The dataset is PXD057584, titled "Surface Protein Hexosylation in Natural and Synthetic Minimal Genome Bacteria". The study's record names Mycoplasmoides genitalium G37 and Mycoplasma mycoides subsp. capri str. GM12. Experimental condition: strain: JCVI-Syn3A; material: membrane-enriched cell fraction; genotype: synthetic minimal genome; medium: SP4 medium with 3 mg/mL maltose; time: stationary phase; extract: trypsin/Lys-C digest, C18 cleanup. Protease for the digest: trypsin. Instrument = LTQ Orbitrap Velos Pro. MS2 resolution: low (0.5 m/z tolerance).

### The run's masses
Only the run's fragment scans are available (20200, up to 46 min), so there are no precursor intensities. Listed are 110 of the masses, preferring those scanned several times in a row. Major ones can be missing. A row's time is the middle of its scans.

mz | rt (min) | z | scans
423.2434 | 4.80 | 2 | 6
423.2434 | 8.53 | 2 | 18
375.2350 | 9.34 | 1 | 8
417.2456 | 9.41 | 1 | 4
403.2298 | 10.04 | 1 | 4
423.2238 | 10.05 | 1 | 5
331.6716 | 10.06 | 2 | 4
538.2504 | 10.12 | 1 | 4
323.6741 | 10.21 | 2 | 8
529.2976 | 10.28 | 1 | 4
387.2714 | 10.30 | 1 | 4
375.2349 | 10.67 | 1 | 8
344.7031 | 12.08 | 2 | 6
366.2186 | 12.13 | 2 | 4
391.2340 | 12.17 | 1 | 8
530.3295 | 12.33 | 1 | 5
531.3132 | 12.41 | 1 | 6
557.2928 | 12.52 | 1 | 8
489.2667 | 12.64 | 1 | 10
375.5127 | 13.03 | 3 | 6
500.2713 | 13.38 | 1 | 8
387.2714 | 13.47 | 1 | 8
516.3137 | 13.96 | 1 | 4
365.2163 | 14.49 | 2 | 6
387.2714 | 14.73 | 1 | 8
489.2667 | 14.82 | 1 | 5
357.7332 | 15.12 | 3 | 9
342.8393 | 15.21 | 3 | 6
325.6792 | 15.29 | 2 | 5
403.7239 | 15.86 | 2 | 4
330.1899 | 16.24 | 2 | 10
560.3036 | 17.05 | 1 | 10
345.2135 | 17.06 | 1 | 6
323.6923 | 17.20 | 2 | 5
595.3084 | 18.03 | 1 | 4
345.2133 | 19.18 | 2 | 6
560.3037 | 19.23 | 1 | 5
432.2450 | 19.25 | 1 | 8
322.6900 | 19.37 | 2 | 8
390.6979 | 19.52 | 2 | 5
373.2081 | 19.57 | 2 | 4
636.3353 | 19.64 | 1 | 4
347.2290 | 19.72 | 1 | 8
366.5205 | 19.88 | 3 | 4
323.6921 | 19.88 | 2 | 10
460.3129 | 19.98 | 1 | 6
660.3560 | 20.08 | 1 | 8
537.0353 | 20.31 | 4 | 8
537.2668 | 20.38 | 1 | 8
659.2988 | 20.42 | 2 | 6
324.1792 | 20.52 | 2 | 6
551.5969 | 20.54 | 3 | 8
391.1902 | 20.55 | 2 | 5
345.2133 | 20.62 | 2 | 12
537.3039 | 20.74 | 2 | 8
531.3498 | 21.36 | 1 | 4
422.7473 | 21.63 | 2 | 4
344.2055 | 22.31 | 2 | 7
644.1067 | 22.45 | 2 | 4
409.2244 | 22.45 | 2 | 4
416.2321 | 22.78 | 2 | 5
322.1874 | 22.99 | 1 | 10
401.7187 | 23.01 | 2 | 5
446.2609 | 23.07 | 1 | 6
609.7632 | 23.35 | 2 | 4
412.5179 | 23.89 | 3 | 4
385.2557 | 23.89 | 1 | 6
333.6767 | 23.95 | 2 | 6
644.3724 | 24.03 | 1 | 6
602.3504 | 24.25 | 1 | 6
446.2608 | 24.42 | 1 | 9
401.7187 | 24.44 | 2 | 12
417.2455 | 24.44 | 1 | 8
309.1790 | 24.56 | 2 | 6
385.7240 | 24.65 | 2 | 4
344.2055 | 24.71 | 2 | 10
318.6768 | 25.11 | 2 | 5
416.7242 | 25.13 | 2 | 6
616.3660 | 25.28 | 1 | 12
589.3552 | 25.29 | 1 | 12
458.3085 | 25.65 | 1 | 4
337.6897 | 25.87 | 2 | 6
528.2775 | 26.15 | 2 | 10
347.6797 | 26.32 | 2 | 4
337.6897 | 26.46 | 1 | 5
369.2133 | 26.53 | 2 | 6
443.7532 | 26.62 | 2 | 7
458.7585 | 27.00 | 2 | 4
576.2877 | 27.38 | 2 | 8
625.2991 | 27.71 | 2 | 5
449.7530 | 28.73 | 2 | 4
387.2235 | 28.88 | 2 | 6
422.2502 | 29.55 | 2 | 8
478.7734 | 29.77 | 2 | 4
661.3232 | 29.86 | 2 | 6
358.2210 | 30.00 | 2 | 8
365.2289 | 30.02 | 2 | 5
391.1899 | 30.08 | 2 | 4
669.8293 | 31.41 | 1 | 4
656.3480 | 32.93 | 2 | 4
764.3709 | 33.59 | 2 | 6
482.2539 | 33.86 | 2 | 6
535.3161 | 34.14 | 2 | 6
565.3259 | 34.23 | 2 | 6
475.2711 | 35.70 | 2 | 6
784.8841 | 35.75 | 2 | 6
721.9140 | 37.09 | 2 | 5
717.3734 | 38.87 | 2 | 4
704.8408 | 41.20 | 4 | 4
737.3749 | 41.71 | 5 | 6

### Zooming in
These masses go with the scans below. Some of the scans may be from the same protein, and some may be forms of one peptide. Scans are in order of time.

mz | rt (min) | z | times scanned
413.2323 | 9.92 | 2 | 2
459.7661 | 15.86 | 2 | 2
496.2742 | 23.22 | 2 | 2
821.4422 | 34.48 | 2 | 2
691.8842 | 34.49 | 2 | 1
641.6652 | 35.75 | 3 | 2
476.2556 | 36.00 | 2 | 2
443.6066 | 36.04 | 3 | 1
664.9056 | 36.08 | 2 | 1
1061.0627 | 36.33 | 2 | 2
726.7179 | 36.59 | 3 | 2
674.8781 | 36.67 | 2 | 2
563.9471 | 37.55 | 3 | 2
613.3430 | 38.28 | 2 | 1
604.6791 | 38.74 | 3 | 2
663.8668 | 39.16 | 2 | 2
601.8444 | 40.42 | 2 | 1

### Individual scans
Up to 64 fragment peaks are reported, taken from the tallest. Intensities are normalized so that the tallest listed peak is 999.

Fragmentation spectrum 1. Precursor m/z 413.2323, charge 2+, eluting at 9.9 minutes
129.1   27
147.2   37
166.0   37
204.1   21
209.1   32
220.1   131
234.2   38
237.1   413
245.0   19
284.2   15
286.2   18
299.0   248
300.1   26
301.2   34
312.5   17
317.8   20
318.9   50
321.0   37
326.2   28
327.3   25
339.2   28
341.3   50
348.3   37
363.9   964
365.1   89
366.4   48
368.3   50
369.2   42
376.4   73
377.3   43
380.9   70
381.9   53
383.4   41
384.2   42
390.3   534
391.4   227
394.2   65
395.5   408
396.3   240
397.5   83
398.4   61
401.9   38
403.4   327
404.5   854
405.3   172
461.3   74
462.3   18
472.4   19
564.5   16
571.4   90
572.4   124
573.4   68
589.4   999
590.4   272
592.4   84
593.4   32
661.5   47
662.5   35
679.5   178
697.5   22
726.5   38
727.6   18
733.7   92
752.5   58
Ions assigned:
- 147.2: y1
- 209.1: a2
- 234.2: y2
- 237.1: b2
- 348.3: b3-NH3
- 363.9: y6++
- 404.5: precursor-H2O++
- 571.4: y5-H2O
- 572.4: y5-NH3
- 589.4: y5
- 590.4: y5 isotope
- 592.4: b5
- 593.4: b5 isotope
- 661.5: b6-H2O
- 679.5: b6
- 726.5: y6
- 727.6: y6 isotope
Call: VHQNLSK - fair

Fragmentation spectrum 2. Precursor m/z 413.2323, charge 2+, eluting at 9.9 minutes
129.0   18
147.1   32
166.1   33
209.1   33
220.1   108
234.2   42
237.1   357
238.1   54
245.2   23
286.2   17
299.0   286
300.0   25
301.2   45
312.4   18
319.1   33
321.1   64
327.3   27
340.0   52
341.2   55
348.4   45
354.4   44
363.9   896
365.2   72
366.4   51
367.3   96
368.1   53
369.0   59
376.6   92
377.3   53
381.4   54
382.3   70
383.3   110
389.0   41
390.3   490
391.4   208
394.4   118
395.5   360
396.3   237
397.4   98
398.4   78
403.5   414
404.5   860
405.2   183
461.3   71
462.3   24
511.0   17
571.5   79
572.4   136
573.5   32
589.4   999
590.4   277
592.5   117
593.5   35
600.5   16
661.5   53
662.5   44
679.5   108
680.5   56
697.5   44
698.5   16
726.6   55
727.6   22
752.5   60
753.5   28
Ions assigned:
- 147.1: y1
- 209.1: a2
- 234.2: y2
- 237.1: b2
- 348.4: b3-NH3
- 363.9: y6++
- 365.2: b3
- 404.5: precursor-H2O++
- 571.5: y5-H2O
- 572.4: y5-NH3
- 573.5: y5-NH3 isotope
- 589.4: y5
- 590.4: y5 isotope
- 592.5: b5
- 593.5: b5 isotope
- 661.5: b6-H2O
- 679.5: b6
- 680.5: b6 isotope
- 726.6: y6
- 727.6: y6 isotope
Call: VHQNLSK - good

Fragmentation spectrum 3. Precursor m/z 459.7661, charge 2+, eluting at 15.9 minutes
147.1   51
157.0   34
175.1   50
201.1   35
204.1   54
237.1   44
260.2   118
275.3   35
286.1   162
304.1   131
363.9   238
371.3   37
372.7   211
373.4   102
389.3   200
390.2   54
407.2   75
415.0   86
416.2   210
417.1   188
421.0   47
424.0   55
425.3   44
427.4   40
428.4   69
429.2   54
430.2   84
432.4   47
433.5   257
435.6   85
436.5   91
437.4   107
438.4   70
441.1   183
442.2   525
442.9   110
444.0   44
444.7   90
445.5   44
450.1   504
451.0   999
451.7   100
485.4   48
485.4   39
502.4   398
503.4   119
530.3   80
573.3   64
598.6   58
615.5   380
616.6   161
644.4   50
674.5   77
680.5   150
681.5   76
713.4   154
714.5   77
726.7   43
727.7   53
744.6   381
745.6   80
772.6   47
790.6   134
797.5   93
Ions assigned:
- 157.0: b2-H2O
- 175.1: b2
- 275.3: y2
- 286.1: b3-H2O
- 304.1: b3
- 371.3: y3-H2O
- 372.7: y6++
- 389.3: y3
- 390.2: y3 isotope
- 451.0: precursor-H2O++
- 485.4: y4-NH3
- 502.4: y4
- 503.4: y4 isotope
- 530.3: b5
- 615.5: y5
- 616.6: y5 isotope
- 644.4: b6
- 744.6: y6
- 745.6: y6 isotope
Call: SSEILNKK - firm

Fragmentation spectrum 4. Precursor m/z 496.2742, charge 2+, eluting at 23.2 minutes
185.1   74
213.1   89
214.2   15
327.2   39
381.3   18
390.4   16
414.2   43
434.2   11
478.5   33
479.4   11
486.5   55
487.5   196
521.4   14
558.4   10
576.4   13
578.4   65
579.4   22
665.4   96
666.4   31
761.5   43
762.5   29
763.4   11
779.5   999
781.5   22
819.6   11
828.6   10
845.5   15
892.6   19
Ions assigned:
- 185.1: a2
- 213.1: b2
- 327.2: b3
- 414.2: b4
- 487.5: precursor-H2O++
- 578.4: y6
- 579.4: y6 isotope
- 665.4: y7
- 666.4: y7 isotope
- 761.5: y8-H2O
- 779.5: y8
- 845.5: b9
Call: VINSGSSSIK - firm

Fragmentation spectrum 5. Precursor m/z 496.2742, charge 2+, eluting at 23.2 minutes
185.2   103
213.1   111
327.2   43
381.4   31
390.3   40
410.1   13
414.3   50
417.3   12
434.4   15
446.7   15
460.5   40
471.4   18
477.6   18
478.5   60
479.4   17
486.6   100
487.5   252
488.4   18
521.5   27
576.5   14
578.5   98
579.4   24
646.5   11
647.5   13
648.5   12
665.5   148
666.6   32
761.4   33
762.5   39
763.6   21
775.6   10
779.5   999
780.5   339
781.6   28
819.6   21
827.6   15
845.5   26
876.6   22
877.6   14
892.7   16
The same precursor as scan 4 and at about the same time. Recurring here: that scan's b2, b3, b4, b9, y6, y7 and y8.
Ions assigned:
- 185.2: a2
- 213.1: b2
- 327.2: b3
- 381.4: y8-H2O++
- 390.3: y8++
- 414.3: b4
- 487.5: precursor-H2O++
- 521.5: y5
- 578.5: y6
- 579.4: y6 isotope
- 665.5: y7
- 666.6: y7 isotope
- 761.4: y8-H2O
- 762.5: y8-NH3
- 763.6: y8-NH3 isotope
- 779.5: y8
- 780.5: y8 isotope
- 845.5: b9
Call: VINSGSSSIK - firm

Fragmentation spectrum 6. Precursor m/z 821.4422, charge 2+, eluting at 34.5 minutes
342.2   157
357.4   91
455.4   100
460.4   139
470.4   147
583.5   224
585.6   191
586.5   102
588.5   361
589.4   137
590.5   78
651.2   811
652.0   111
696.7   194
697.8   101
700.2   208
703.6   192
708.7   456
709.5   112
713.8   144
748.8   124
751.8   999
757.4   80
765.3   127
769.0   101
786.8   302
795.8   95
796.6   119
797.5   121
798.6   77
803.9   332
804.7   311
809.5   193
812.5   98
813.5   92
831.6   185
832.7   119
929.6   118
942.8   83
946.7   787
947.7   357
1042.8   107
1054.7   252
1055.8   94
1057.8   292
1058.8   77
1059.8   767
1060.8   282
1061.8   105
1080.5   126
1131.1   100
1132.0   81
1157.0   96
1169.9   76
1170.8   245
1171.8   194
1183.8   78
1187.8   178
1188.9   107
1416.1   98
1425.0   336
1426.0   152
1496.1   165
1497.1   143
Ions assigned:
- 455.4: b4
- 460.4: y4
- 583.5: b5
- 588.5: y5
- 589.4: y5 isotope
- 651.2: y11++
- 696.7: b6
- 697.8: b6 isotope
- 703.6: y6
- 708.7: y12++
- 748.8: b13++
- 765.3: y13++
- 831.6: y7
- 832.7: y7 isotope
- 929.6: y8-NH3
- 946.7: y8
- 947.7: y8 isotope
- 1054.7: b9
- 1055.8: b9 isotope
- 1059.8: y9
- 1060.8: y9 isotope
- 1169.9: y10-H2O
- 1170.8: y10-NH3
- 1171.8: y10-NH3 isotope
- 1187.8: y10
- 1188.9: y10 isotope
- 1425.0: b12
- 1426.0: b12 isotope
- 1496.1: b13
- 1497.1: b13 isotope
Call: LLN(deam)LQIDQDKNQAK - firm

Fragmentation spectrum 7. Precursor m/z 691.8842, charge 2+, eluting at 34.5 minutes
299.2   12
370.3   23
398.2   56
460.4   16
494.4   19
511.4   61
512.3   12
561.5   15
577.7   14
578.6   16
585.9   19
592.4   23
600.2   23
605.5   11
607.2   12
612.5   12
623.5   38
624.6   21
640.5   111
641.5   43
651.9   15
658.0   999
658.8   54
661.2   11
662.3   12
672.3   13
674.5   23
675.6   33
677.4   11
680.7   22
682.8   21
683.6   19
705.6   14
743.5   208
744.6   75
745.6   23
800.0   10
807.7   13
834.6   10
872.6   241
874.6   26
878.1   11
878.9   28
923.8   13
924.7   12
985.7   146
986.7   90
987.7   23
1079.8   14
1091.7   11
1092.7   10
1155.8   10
Ions assigned:
- 370.3: a4
- 398.2: b4
- 511.4: b5
- 512.3: b5 isotope
- 600.2: y11++
- 623.5: b6-NH3
- 624.6: b6-NH3 isotope
- 640.5: b6
- 641.5: b6 isotope
- 743.5: y7
- 744.6: y7 isotope
- 872.6: y8
- 985.7: y9
- 986.7: y9 isotope
Call: LANVIEPSVGVER - firm

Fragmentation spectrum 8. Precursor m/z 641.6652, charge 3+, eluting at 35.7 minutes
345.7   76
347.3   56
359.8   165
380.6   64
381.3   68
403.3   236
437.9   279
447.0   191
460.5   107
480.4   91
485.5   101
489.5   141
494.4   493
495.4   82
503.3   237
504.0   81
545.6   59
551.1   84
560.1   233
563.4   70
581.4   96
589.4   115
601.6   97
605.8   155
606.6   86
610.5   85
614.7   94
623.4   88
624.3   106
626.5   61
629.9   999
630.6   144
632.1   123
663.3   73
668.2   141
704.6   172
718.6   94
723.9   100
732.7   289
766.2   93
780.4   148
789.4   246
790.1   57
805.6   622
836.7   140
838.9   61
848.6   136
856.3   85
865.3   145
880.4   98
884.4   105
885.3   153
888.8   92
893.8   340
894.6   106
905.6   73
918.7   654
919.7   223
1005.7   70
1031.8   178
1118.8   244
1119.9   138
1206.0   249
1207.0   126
Ions assigned:
- 347.3: y3
- 381.3: b4
- 403.3: b8++ or y7++
- 437.9: b9-H2O++
- 447.0: b9++
- 460.5: y4
- 494.4: b5
- 495.4: b5 isotope
- 551.1: b11-H2O++ or y10-H2O++
- 560.1: y10++ or b11++
- 563.4: b6-H2O
- 581.4: b6
- 589.4: y5
- 601.6: b12-H2O++
- 610.5: b12++
- 668.2: b13++
- 704.6: y6
- 718.6: b7
- 732.7: b14++
- 789.4: b15++
- 805.6: y7 or b8
- 836.7: y15++ or b16-H2O++
- 865.3: y16++
- 893.8: y17++
- 918.7: y8
- 919.7: y8 isotope
- 1005.7: b10
- 1031.8: y9
- 1118.8: b11 or y10
- 1206.0: y11
- 1207.0: y11 isotope
Call: HGGEISHSSIITDEILSK - firm

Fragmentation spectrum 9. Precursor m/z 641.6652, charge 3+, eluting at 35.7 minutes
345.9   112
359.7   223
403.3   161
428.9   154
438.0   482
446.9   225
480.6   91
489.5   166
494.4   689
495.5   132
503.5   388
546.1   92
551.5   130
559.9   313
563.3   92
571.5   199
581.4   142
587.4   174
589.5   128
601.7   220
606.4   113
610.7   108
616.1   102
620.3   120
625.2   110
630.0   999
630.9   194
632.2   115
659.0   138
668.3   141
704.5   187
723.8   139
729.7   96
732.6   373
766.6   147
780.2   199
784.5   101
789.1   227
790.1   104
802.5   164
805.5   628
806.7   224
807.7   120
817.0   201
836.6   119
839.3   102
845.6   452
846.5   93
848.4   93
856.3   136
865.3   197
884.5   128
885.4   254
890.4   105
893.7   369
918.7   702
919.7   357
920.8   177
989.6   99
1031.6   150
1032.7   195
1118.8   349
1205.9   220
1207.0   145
Same precursor as scan 8 and at about the same time. Recurring here: scan 8's b14++, b15++, y5, y6, y8, y11, y16++ and y17++.
Ions assigned:
- 438.0: b9-H2O++
- 446.9: b9++
- 494.4: b5
- 495.5: b5 isotope
- 503.5: b10++
- 559.9: y10++ or b11++
- 571.5: y5-H2O
- 581.4: b6
- 589.5: y5
- 601.7: b12-H2O++
- 610.7: b12++
- 659.0: b13-H2O++
- 668.3: b13++
- 704.5: y6
- 732.6: b14++
- 780.2: b15-H2O++
- 789.1: b15++
- 805.5: y7 or b8
- 836.6: y15++ or b16-H2O++
- 845.6: b16++
- 865.3: y16++
- 893.7: y17++
- 918.7: y8
- 919.7: y8 isotope
- 1118.8: y10
- 1205.9: y11
- 1207.0: y11 isotope
Call: HGGEISHSSIITDEILSK - firm

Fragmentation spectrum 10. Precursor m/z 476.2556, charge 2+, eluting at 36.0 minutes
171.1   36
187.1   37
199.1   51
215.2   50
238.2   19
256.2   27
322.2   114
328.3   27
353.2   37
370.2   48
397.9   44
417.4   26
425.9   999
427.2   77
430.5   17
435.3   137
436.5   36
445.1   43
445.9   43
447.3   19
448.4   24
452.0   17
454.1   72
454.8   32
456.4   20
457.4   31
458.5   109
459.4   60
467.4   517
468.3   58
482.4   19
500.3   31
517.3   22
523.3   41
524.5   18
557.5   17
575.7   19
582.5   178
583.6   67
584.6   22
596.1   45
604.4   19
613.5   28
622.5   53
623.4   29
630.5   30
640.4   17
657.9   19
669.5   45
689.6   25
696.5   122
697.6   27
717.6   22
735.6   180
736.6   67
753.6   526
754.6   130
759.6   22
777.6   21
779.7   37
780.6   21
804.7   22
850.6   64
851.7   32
Ions assigned:
- 238.2: b3-H2O
- 256.2: b3
- 322.2: y2
- 353.2: b4-NH3
- 370.2: b4
- 425.9: y7++
- 435.3: y3
- 436.5: y3 isotope
- 467.4: precursor-H2O++
- 500.3: b5-NH3
- 517.3: b5
- 582.5: y4
- 583.6: y4 isotope
- 630.5: b6
- 696.5: y5
- 697.6: y5 isotope
- 735.6: y6-H2O
- 736.6: y6-H2O isotope
- 753.6: y6
- 754.6: y6 isotope
- 777.6: b7
- 850.6: y7
- 851.7: y7 isotope
Call: TPGNFIFR - firm

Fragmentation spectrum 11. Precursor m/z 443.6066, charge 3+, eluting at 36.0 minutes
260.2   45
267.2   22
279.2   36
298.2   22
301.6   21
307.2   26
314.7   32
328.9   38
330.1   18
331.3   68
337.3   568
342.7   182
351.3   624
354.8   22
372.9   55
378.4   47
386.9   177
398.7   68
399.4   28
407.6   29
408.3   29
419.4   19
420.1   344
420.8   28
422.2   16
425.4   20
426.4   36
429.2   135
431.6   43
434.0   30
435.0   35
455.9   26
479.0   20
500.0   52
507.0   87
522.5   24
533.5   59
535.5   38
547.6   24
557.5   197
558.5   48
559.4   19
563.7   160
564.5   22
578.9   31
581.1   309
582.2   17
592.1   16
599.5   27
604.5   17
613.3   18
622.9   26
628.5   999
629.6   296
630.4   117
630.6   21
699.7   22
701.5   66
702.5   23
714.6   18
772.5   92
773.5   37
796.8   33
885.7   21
Ions assigned:
- 260.2: y2
- 331.3: y3
- 351.3: b7++
- 386.9: b8++
- 420.1: y12+++
- 426.4: y4-H2O
- 455.9: y9++
- 500.0: b10++
- 533.5: b5
- 535.5: b11++
- 557.5: y5
- 558.5: y5 isotope
- 581.1: y11++
- 628.5: y6
- 701.5: b7
- 702.5: b7 isotope
- 772.5: b8
- 773.5: b8 isotope
- 796.8: y8
Call: APLHNPAAIIAIK - firm

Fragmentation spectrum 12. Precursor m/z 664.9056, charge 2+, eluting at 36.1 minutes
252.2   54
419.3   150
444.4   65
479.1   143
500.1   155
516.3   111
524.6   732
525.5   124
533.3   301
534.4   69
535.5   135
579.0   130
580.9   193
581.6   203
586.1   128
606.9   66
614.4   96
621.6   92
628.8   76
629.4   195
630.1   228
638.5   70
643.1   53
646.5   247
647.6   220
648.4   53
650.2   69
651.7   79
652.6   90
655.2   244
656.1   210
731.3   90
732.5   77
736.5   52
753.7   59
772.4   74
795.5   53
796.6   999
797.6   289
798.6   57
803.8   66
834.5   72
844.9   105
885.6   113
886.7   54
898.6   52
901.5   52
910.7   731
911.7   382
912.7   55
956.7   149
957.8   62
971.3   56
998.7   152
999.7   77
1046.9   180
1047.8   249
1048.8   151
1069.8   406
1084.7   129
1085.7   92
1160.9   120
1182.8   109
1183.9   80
Same neutral mass as scan 11, at another charge and at about the same time. Shared peaks include scan 11's b5, b8, b10++, b11++, y8 and y11++.
Ions assigned:
- 419.3: b4
- 444.4: y4
- 500.1: b10++
- 516.3: b5-NH3
- 524.6: y10++
- 533.3: b5
- 534.4: b5 isotope
- 535.5: b11++
- 580.9: y11++
- 629.4: y12++
- 772.4: b8
- 796.6: y8
- 797.6: y8 isotope
- 885.6: b9
- 886.7: b9 isotope
- 910.7: y9
- 911.7: y9 isotope
- 998.7: b10
- 999.7: b10 isotope
- 1047.8: y10
- 1048.8: y10 isotope
- 1069.8: b11
- 1160.9: y11
- 1182.8: b12
- 1183.9: b12 isotope
Call: APLHNPAAIIAIK - firm

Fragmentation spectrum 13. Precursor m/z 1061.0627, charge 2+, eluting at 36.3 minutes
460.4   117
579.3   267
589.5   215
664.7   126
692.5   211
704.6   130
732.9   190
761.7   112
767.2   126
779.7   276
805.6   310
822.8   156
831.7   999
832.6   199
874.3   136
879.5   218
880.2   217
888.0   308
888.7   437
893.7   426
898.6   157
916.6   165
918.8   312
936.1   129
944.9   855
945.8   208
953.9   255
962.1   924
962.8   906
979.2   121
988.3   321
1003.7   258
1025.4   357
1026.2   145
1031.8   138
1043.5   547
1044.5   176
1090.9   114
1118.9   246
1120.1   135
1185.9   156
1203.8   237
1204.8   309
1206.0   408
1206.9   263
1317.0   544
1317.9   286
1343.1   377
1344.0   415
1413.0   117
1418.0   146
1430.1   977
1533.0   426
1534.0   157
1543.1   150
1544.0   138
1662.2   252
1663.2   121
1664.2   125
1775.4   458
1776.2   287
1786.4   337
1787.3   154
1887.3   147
Relative to scan 8, this peptide measures about 198.14 Da heavier. Recurring here: that scan's y5, y6, y8, y9, y11 and y17++. Shifted by that mass, divided by the ion's charge: that scan's b6 to 779.7 (b8 here), b7 to 916.6 (b9 here), b10 to 1203.8 (b12 here), b13++ to 767.2 (b15++ here), b14++ to 831.7 (b16++ here).
Ions assigned:
- 589.5: y5
- 664.7: a7
- 704.6: y6
- 761.7: b8-H2O
- 767.2: b15++
- 779.7: b8
- 805.6: y7
- 831.7: b16++
- 893.7: y17++
- 898.6: b9-H2O
- 916.6: b9
- 918.8: y8
- 944.9: b18++
- 962.1: y18++
- 988.3: b19++
- 1003.7: b10
- 1031.8: y9
- 1090.9: b11
- 1118.9: y10
- 1185.9: b12-H2O
- 1203.8: b12
- 1206.0: y11
- 1206.9: y11 isotope
- 1317.0: b13
- 1317.9: b13 isotope
- 1343.1: y12
- 1413.0: y13-NH3
- 1418.0: b14
- 1430.1: y13
- 1533.0: b15
- 1534.0: b15 isotope
- 1543.1: y14
- 1544.0: y14 isotope
- 1662.2: b16
- 1663.2: b16 isotope
- 1786.4: y17
- 1787.3: y17 isotope
Call: VVHGGEISHSSIITDEILSK - firm

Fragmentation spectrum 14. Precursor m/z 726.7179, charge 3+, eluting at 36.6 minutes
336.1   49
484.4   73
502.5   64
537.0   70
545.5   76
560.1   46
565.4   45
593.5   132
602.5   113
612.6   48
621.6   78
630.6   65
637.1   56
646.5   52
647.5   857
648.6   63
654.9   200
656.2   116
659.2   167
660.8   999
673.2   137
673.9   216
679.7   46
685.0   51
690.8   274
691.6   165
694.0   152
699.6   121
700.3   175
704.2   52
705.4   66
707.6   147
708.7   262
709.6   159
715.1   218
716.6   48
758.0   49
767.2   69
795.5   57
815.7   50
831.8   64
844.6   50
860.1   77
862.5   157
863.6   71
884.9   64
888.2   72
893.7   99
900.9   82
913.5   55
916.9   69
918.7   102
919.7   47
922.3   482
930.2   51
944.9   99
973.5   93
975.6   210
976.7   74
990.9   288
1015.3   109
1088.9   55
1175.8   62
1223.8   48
Ions assigned: none made
Call: none found

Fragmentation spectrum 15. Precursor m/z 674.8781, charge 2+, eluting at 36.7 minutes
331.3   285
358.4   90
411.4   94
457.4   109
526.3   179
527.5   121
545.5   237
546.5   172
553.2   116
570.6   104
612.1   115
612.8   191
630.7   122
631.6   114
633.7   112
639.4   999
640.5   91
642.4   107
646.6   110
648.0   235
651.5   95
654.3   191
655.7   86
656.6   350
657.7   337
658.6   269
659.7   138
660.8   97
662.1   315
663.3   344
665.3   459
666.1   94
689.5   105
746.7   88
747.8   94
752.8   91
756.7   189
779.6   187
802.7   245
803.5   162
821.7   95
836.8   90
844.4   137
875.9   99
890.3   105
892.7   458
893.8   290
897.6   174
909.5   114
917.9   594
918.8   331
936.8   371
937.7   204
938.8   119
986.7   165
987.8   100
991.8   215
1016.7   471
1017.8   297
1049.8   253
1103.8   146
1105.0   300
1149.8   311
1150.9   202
Compared with scan 4, this peptide measures about 357.21 Da heavier. Shared peaks include scan 4's y7 and y8. Moved by the same mass: that scan's b2 to 570.6 (b5 here).
Ions assigned:
- 358.4: b3
- 457.4: b4
- 553.2: y11++
- 570.6: b5
- 665.3: y7
- 779.6: y8
- 892.7: y9
- 893.8: y9 isotope
- 991.8: y10
- 1105.0: y11
Call: MILVINSGSSSIK - tentative

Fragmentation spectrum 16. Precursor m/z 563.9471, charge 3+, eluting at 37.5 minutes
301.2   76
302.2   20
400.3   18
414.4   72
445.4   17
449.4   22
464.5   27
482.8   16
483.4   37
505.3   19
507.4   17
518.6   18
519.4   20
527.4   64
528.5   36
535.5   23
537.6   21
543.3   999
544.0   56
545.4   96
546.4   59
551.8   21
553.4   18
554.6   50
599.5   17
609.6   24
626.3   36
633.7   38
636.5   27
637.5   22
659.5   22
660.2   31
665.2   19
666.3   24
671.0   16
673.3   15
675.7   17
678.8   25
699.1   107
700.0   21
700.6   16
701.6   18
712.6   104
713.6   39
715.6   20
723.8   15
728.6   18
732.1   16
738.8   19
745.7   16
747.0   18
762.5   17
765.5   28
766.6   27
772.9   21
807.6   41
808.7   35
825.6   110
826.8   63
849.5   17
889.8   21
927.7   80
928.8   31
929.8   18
Ions assigned:
- 636.5: y5
- 765.5: y6
Call: YGFHGISYEYIVNK - good

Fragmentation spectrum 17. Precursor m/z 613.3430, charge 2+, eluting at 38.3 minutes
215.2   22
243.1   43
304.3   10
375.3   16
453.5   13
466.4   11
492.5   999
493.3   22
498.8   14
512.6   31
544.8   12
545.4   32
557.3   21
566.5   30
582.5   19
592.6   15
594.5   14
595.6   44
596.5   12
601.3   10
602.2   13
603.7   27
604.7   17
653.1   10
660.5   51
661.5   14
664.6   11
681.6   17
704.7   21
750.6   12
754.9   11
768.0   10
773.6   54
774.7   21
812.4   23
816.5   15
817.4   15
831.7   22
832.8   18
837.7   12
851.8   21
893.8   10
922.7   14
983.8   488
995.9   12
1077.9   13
Ions assigned:
- 215.2: a2
- 243.1: b2
- 492.5: y9++
- 545.4: y5
- 557.3: y10++
- 566.5: b5
- 660.5: y6
- 661.5: y6 isotope
- 773.6: y7
- 774.7: y7 isotope
- 851.8: b8
- 983.8: y9
Call: IEPILDGLAER - firm

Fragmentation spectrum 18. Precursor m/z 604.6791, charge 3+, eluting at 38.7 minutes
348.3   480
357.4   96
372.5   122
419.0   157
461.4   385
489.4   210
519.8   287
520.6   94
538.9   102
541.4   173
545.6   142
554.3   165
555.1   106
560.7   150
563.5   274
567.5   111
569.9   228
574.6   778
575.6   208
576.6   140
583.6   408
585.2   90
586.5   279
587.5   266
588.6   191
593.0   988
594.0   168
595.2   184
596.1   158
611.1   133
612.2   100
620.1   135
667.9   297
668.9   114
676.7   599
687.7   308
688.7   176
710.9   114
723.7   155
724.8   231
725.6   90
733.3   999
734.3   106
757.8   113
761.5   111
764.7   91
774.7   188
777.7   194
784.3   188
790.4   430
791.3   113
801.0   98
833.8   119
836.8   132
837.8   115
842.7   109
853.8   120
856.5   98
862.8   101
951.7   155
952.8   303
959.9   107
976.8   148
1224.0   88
Ions assigned:
- 348.3: y3
- 419.0: b8++
- 461.4: y4
- 545.6: y10++
- 563.5: b11++
- 567.5: b5
- 574.6: y5
- 575.6: y5 isotope
- 611.1: b12-H2O++
- 620.1: b12++
- 676.7: b13++
- 687.7: y6
- 688.7: y6 isotope
- 733.3: b14++
- 774.7: y7
- 790.4: b15++
- 833.8: b16++ or y16-H2O++
- 842.7: y16++
- 951.7: b9
- 976.8: y9
Call: KNPLNVGLDSSIILNSK - firm

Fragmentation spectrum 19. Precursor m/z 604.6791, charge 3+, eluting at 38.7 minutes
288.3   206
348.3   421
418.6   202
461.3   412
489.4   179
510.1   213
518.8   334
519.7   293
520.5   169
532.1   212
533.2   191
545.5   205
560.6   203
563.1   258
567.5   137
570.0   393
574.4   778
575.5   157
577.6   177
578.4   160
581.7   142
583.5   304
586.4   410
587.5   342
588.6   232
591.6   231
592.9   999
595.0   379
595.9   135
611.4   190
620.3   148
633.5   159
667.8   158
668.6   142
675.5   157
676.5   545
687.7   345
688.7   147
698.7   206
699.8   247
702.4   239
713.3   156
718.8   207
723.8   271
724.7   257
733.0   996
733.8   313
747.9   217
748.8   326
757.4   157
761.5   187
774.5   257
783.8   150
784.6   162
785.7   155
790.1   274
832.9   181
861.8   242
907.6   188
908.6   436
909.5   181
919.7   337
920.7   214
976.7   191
Same precursor as scan 18 and at about the same time. Recurring here: scan 18's b14++, b15++, y3, y4, y5, y6, y7 and y10++.
Ions assigned:
- 348.3: y3
- 461.3: y4
- 545.5: y10++
- 567.5: b5
- 574.4: y5
- 575.5: y5 isotope
- 676.5: b13++
- 687.7: y6
- 688.7: y6 isotope
- 733.0: b14++
- 774.5: y7
- 790.1: b15++
Call: KNPLNVGLDSSIILNSK - firm

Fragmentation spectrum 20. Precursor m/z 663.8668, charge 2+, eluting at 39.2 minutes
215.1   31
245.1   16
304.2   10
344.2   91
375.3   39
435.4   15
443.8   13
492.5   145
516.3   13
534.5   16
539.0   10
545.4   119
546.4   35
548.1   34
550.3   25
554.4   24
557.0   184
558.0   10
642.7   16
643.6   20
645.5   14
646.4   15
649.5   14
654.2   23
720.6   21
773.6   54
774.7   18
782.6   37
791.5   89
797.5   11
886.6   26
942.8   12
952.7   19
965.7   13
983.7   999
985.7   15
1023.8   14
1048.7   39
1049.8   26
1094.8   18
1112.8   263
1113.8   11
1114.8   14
Compared with scan 17, this peptide measures about 101.05 Da heavier. Shared peaks include that scan's y5, y7, y9, y9++ and y10++. Moved by the same mass: scan 17's b2 to 344.2 (b3 here).
Ions assigned:
- 215.1: b2
- 344.2: b3
- 375.3: y3
- 492.5: y9++
- 545.4: y5
- 546.4: y5 isotope
- 548.1: y10-H2O++
- 554.4: b5
- 557.0: y10++
- 773.6: y7
- 774.7: y7 isotope
- 782.6: b7
- 886.6: y8
- 983.7: y9
- 1112.8: y10
- 1113.8: y10 isotope
Call: TIEPILDGLAER - firm

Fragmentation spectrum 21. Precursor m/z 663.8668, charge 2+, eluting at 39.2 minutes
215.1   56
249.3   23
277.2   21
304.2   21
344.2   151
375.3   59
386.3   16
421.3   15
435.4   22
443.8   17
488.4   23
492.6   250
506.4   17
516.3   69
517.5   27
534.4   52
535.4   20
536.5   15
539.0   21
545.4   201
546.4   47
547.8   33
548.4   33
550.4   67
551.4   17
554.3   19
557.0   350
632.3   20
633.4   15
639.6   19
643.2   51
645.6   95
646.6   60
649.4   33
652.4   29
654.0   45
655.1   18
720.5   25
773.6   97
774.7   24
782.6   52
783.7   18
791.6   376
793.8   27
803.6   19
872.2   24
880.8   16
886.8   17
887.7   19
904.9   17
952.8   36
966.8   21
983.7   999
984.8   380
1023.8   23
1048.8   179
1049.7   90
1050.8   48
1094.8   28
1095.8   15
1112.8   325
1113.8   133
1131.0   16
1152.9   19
Same precursor as scan 20 and at about the same time. The peaks in common include that scan's b7, y3, y5, y7, y9, y9++, y10 and y10++.
Ions assigned:
- 304.2: y2
- 344.2: b3
- 375.3: y3
- 488.4: y4
- 492.6: y9++
- 545.4: y5
- 546.4: y5 isotope
- 557.0: y10++
- 773.6: y7
- 774.7: y7 isotope
- 782.6: b7
- 783.7: b7 isotope
- 952.8: b9
- 983.7: y9
- 984.8: y9 isotope
- 1023.8: b10
- 1094.8: y10-H2O
- 1095.8: y10-H2O isotope
- 1112.8: y10
- 1113.8: y10 isotope
Call: TIEPILDGLAER - firm

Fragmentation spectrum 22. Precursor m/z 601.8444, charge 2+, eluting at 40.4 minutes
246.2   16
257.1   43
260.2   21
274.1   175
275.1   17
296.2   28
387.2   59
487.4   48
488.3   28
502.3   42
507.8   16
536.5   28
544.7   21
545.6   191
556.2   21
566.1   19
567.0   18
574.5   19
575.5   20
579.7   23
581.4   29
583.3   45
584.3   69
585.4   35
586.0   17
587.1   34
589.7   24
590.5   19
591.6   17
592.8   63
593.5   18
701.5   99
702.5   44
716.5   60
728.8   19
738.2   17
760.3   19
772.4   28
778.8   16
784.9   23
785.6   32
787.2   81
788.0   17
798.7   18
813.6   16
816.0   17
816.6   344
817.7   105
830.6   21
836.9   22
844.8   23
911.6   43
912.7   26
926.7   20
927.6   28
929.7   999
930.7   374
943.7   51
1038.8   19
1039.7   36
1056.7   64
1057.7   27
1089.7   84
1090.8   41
Ions assigned:
- 260.2: y2
- 274.1: b2
- 387.2: b3
- 487.4: y4
- 502.3: b4
- 545.6: y9++
- 701.5: y6
- 702.5: y6 isotope
- 716.5: b6
- 816.6: y7
- 817.7: y7 isotope
- 830.6: b7
- 911.6: y8-H2O
- 929.7: y8
- 930.7: y8 isotope
- 943.7: b8
- 1039.7: b9-NH3
- 1056.7: b9
- 1057.7: b9 isotope
- 1089.7: y9
- 1090.8: y9 isotope
Call: IC(cam)LDTLNLIK - firm

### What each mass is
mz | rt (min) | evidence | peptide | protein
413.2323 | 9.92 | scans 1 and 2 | VHQNLSK | glyQS
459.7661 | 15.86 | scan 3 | SSEILNKK | ackA
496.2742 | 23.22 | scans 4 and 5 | VINSGSSSIK | ackA
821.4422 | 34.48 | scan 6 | LLN(deam)LQIDQDKNQAK | ackA
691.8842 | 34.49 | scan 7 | LANVIEPSVGVER | glyQS
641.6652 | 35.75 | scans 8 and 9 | HGGEISHSSIITDEILSK | ackA
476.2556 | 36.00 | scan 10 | TPGNFIFR | glyQS
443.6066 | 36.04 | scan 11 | APLHNPAAIIAIK | ackA
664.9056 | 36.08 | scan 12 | APLHNPAAIIAIK | ackA
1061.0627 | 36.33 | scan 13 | VVHGGEISHSSIITDEILSK | ackA
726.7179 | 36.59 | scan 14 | unknown | -
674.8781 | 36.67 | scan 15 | MILVINSGSSSIK (uncertain) | ackA, if the peptide is right
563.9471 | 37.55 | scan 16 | YGFHGISYEYIVNK | ackA
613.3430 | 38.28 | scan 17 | IEPILDGLAER | ackA
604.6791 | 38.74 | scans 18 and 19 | KNPLNVGLDSSIILNSK | glyQS
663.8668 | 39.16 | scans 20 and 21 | TIEPILDGLAER | ackA
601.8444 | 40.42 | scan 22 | IC(cam)LDTLNLIK | ackA

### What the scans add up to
- Scans 2, 7, 10, 18 and 19: 4 peptides of Glycine--tRNA ligase (glyQS, Q6MTE4, Mycoplasma mycoides). These scans cover residues 56-72, 204-211, 299-305 and 320-332 of its 456 residues. Scan 1 may belong here too.
- Scans 3, 4, 5, 6, 8, 9, 11, 12, 13, 16, 17, 20, 21 and 22: 10 peptides of Acetate kinase (ackA, Q6MTX5, Mycoplasma mycoides). These scans cover residues 4-13, 22-33, 88-107, 115-127, 172-193, 344-357 and 384-393 of its 393 residues. Scan 15 may belong here too.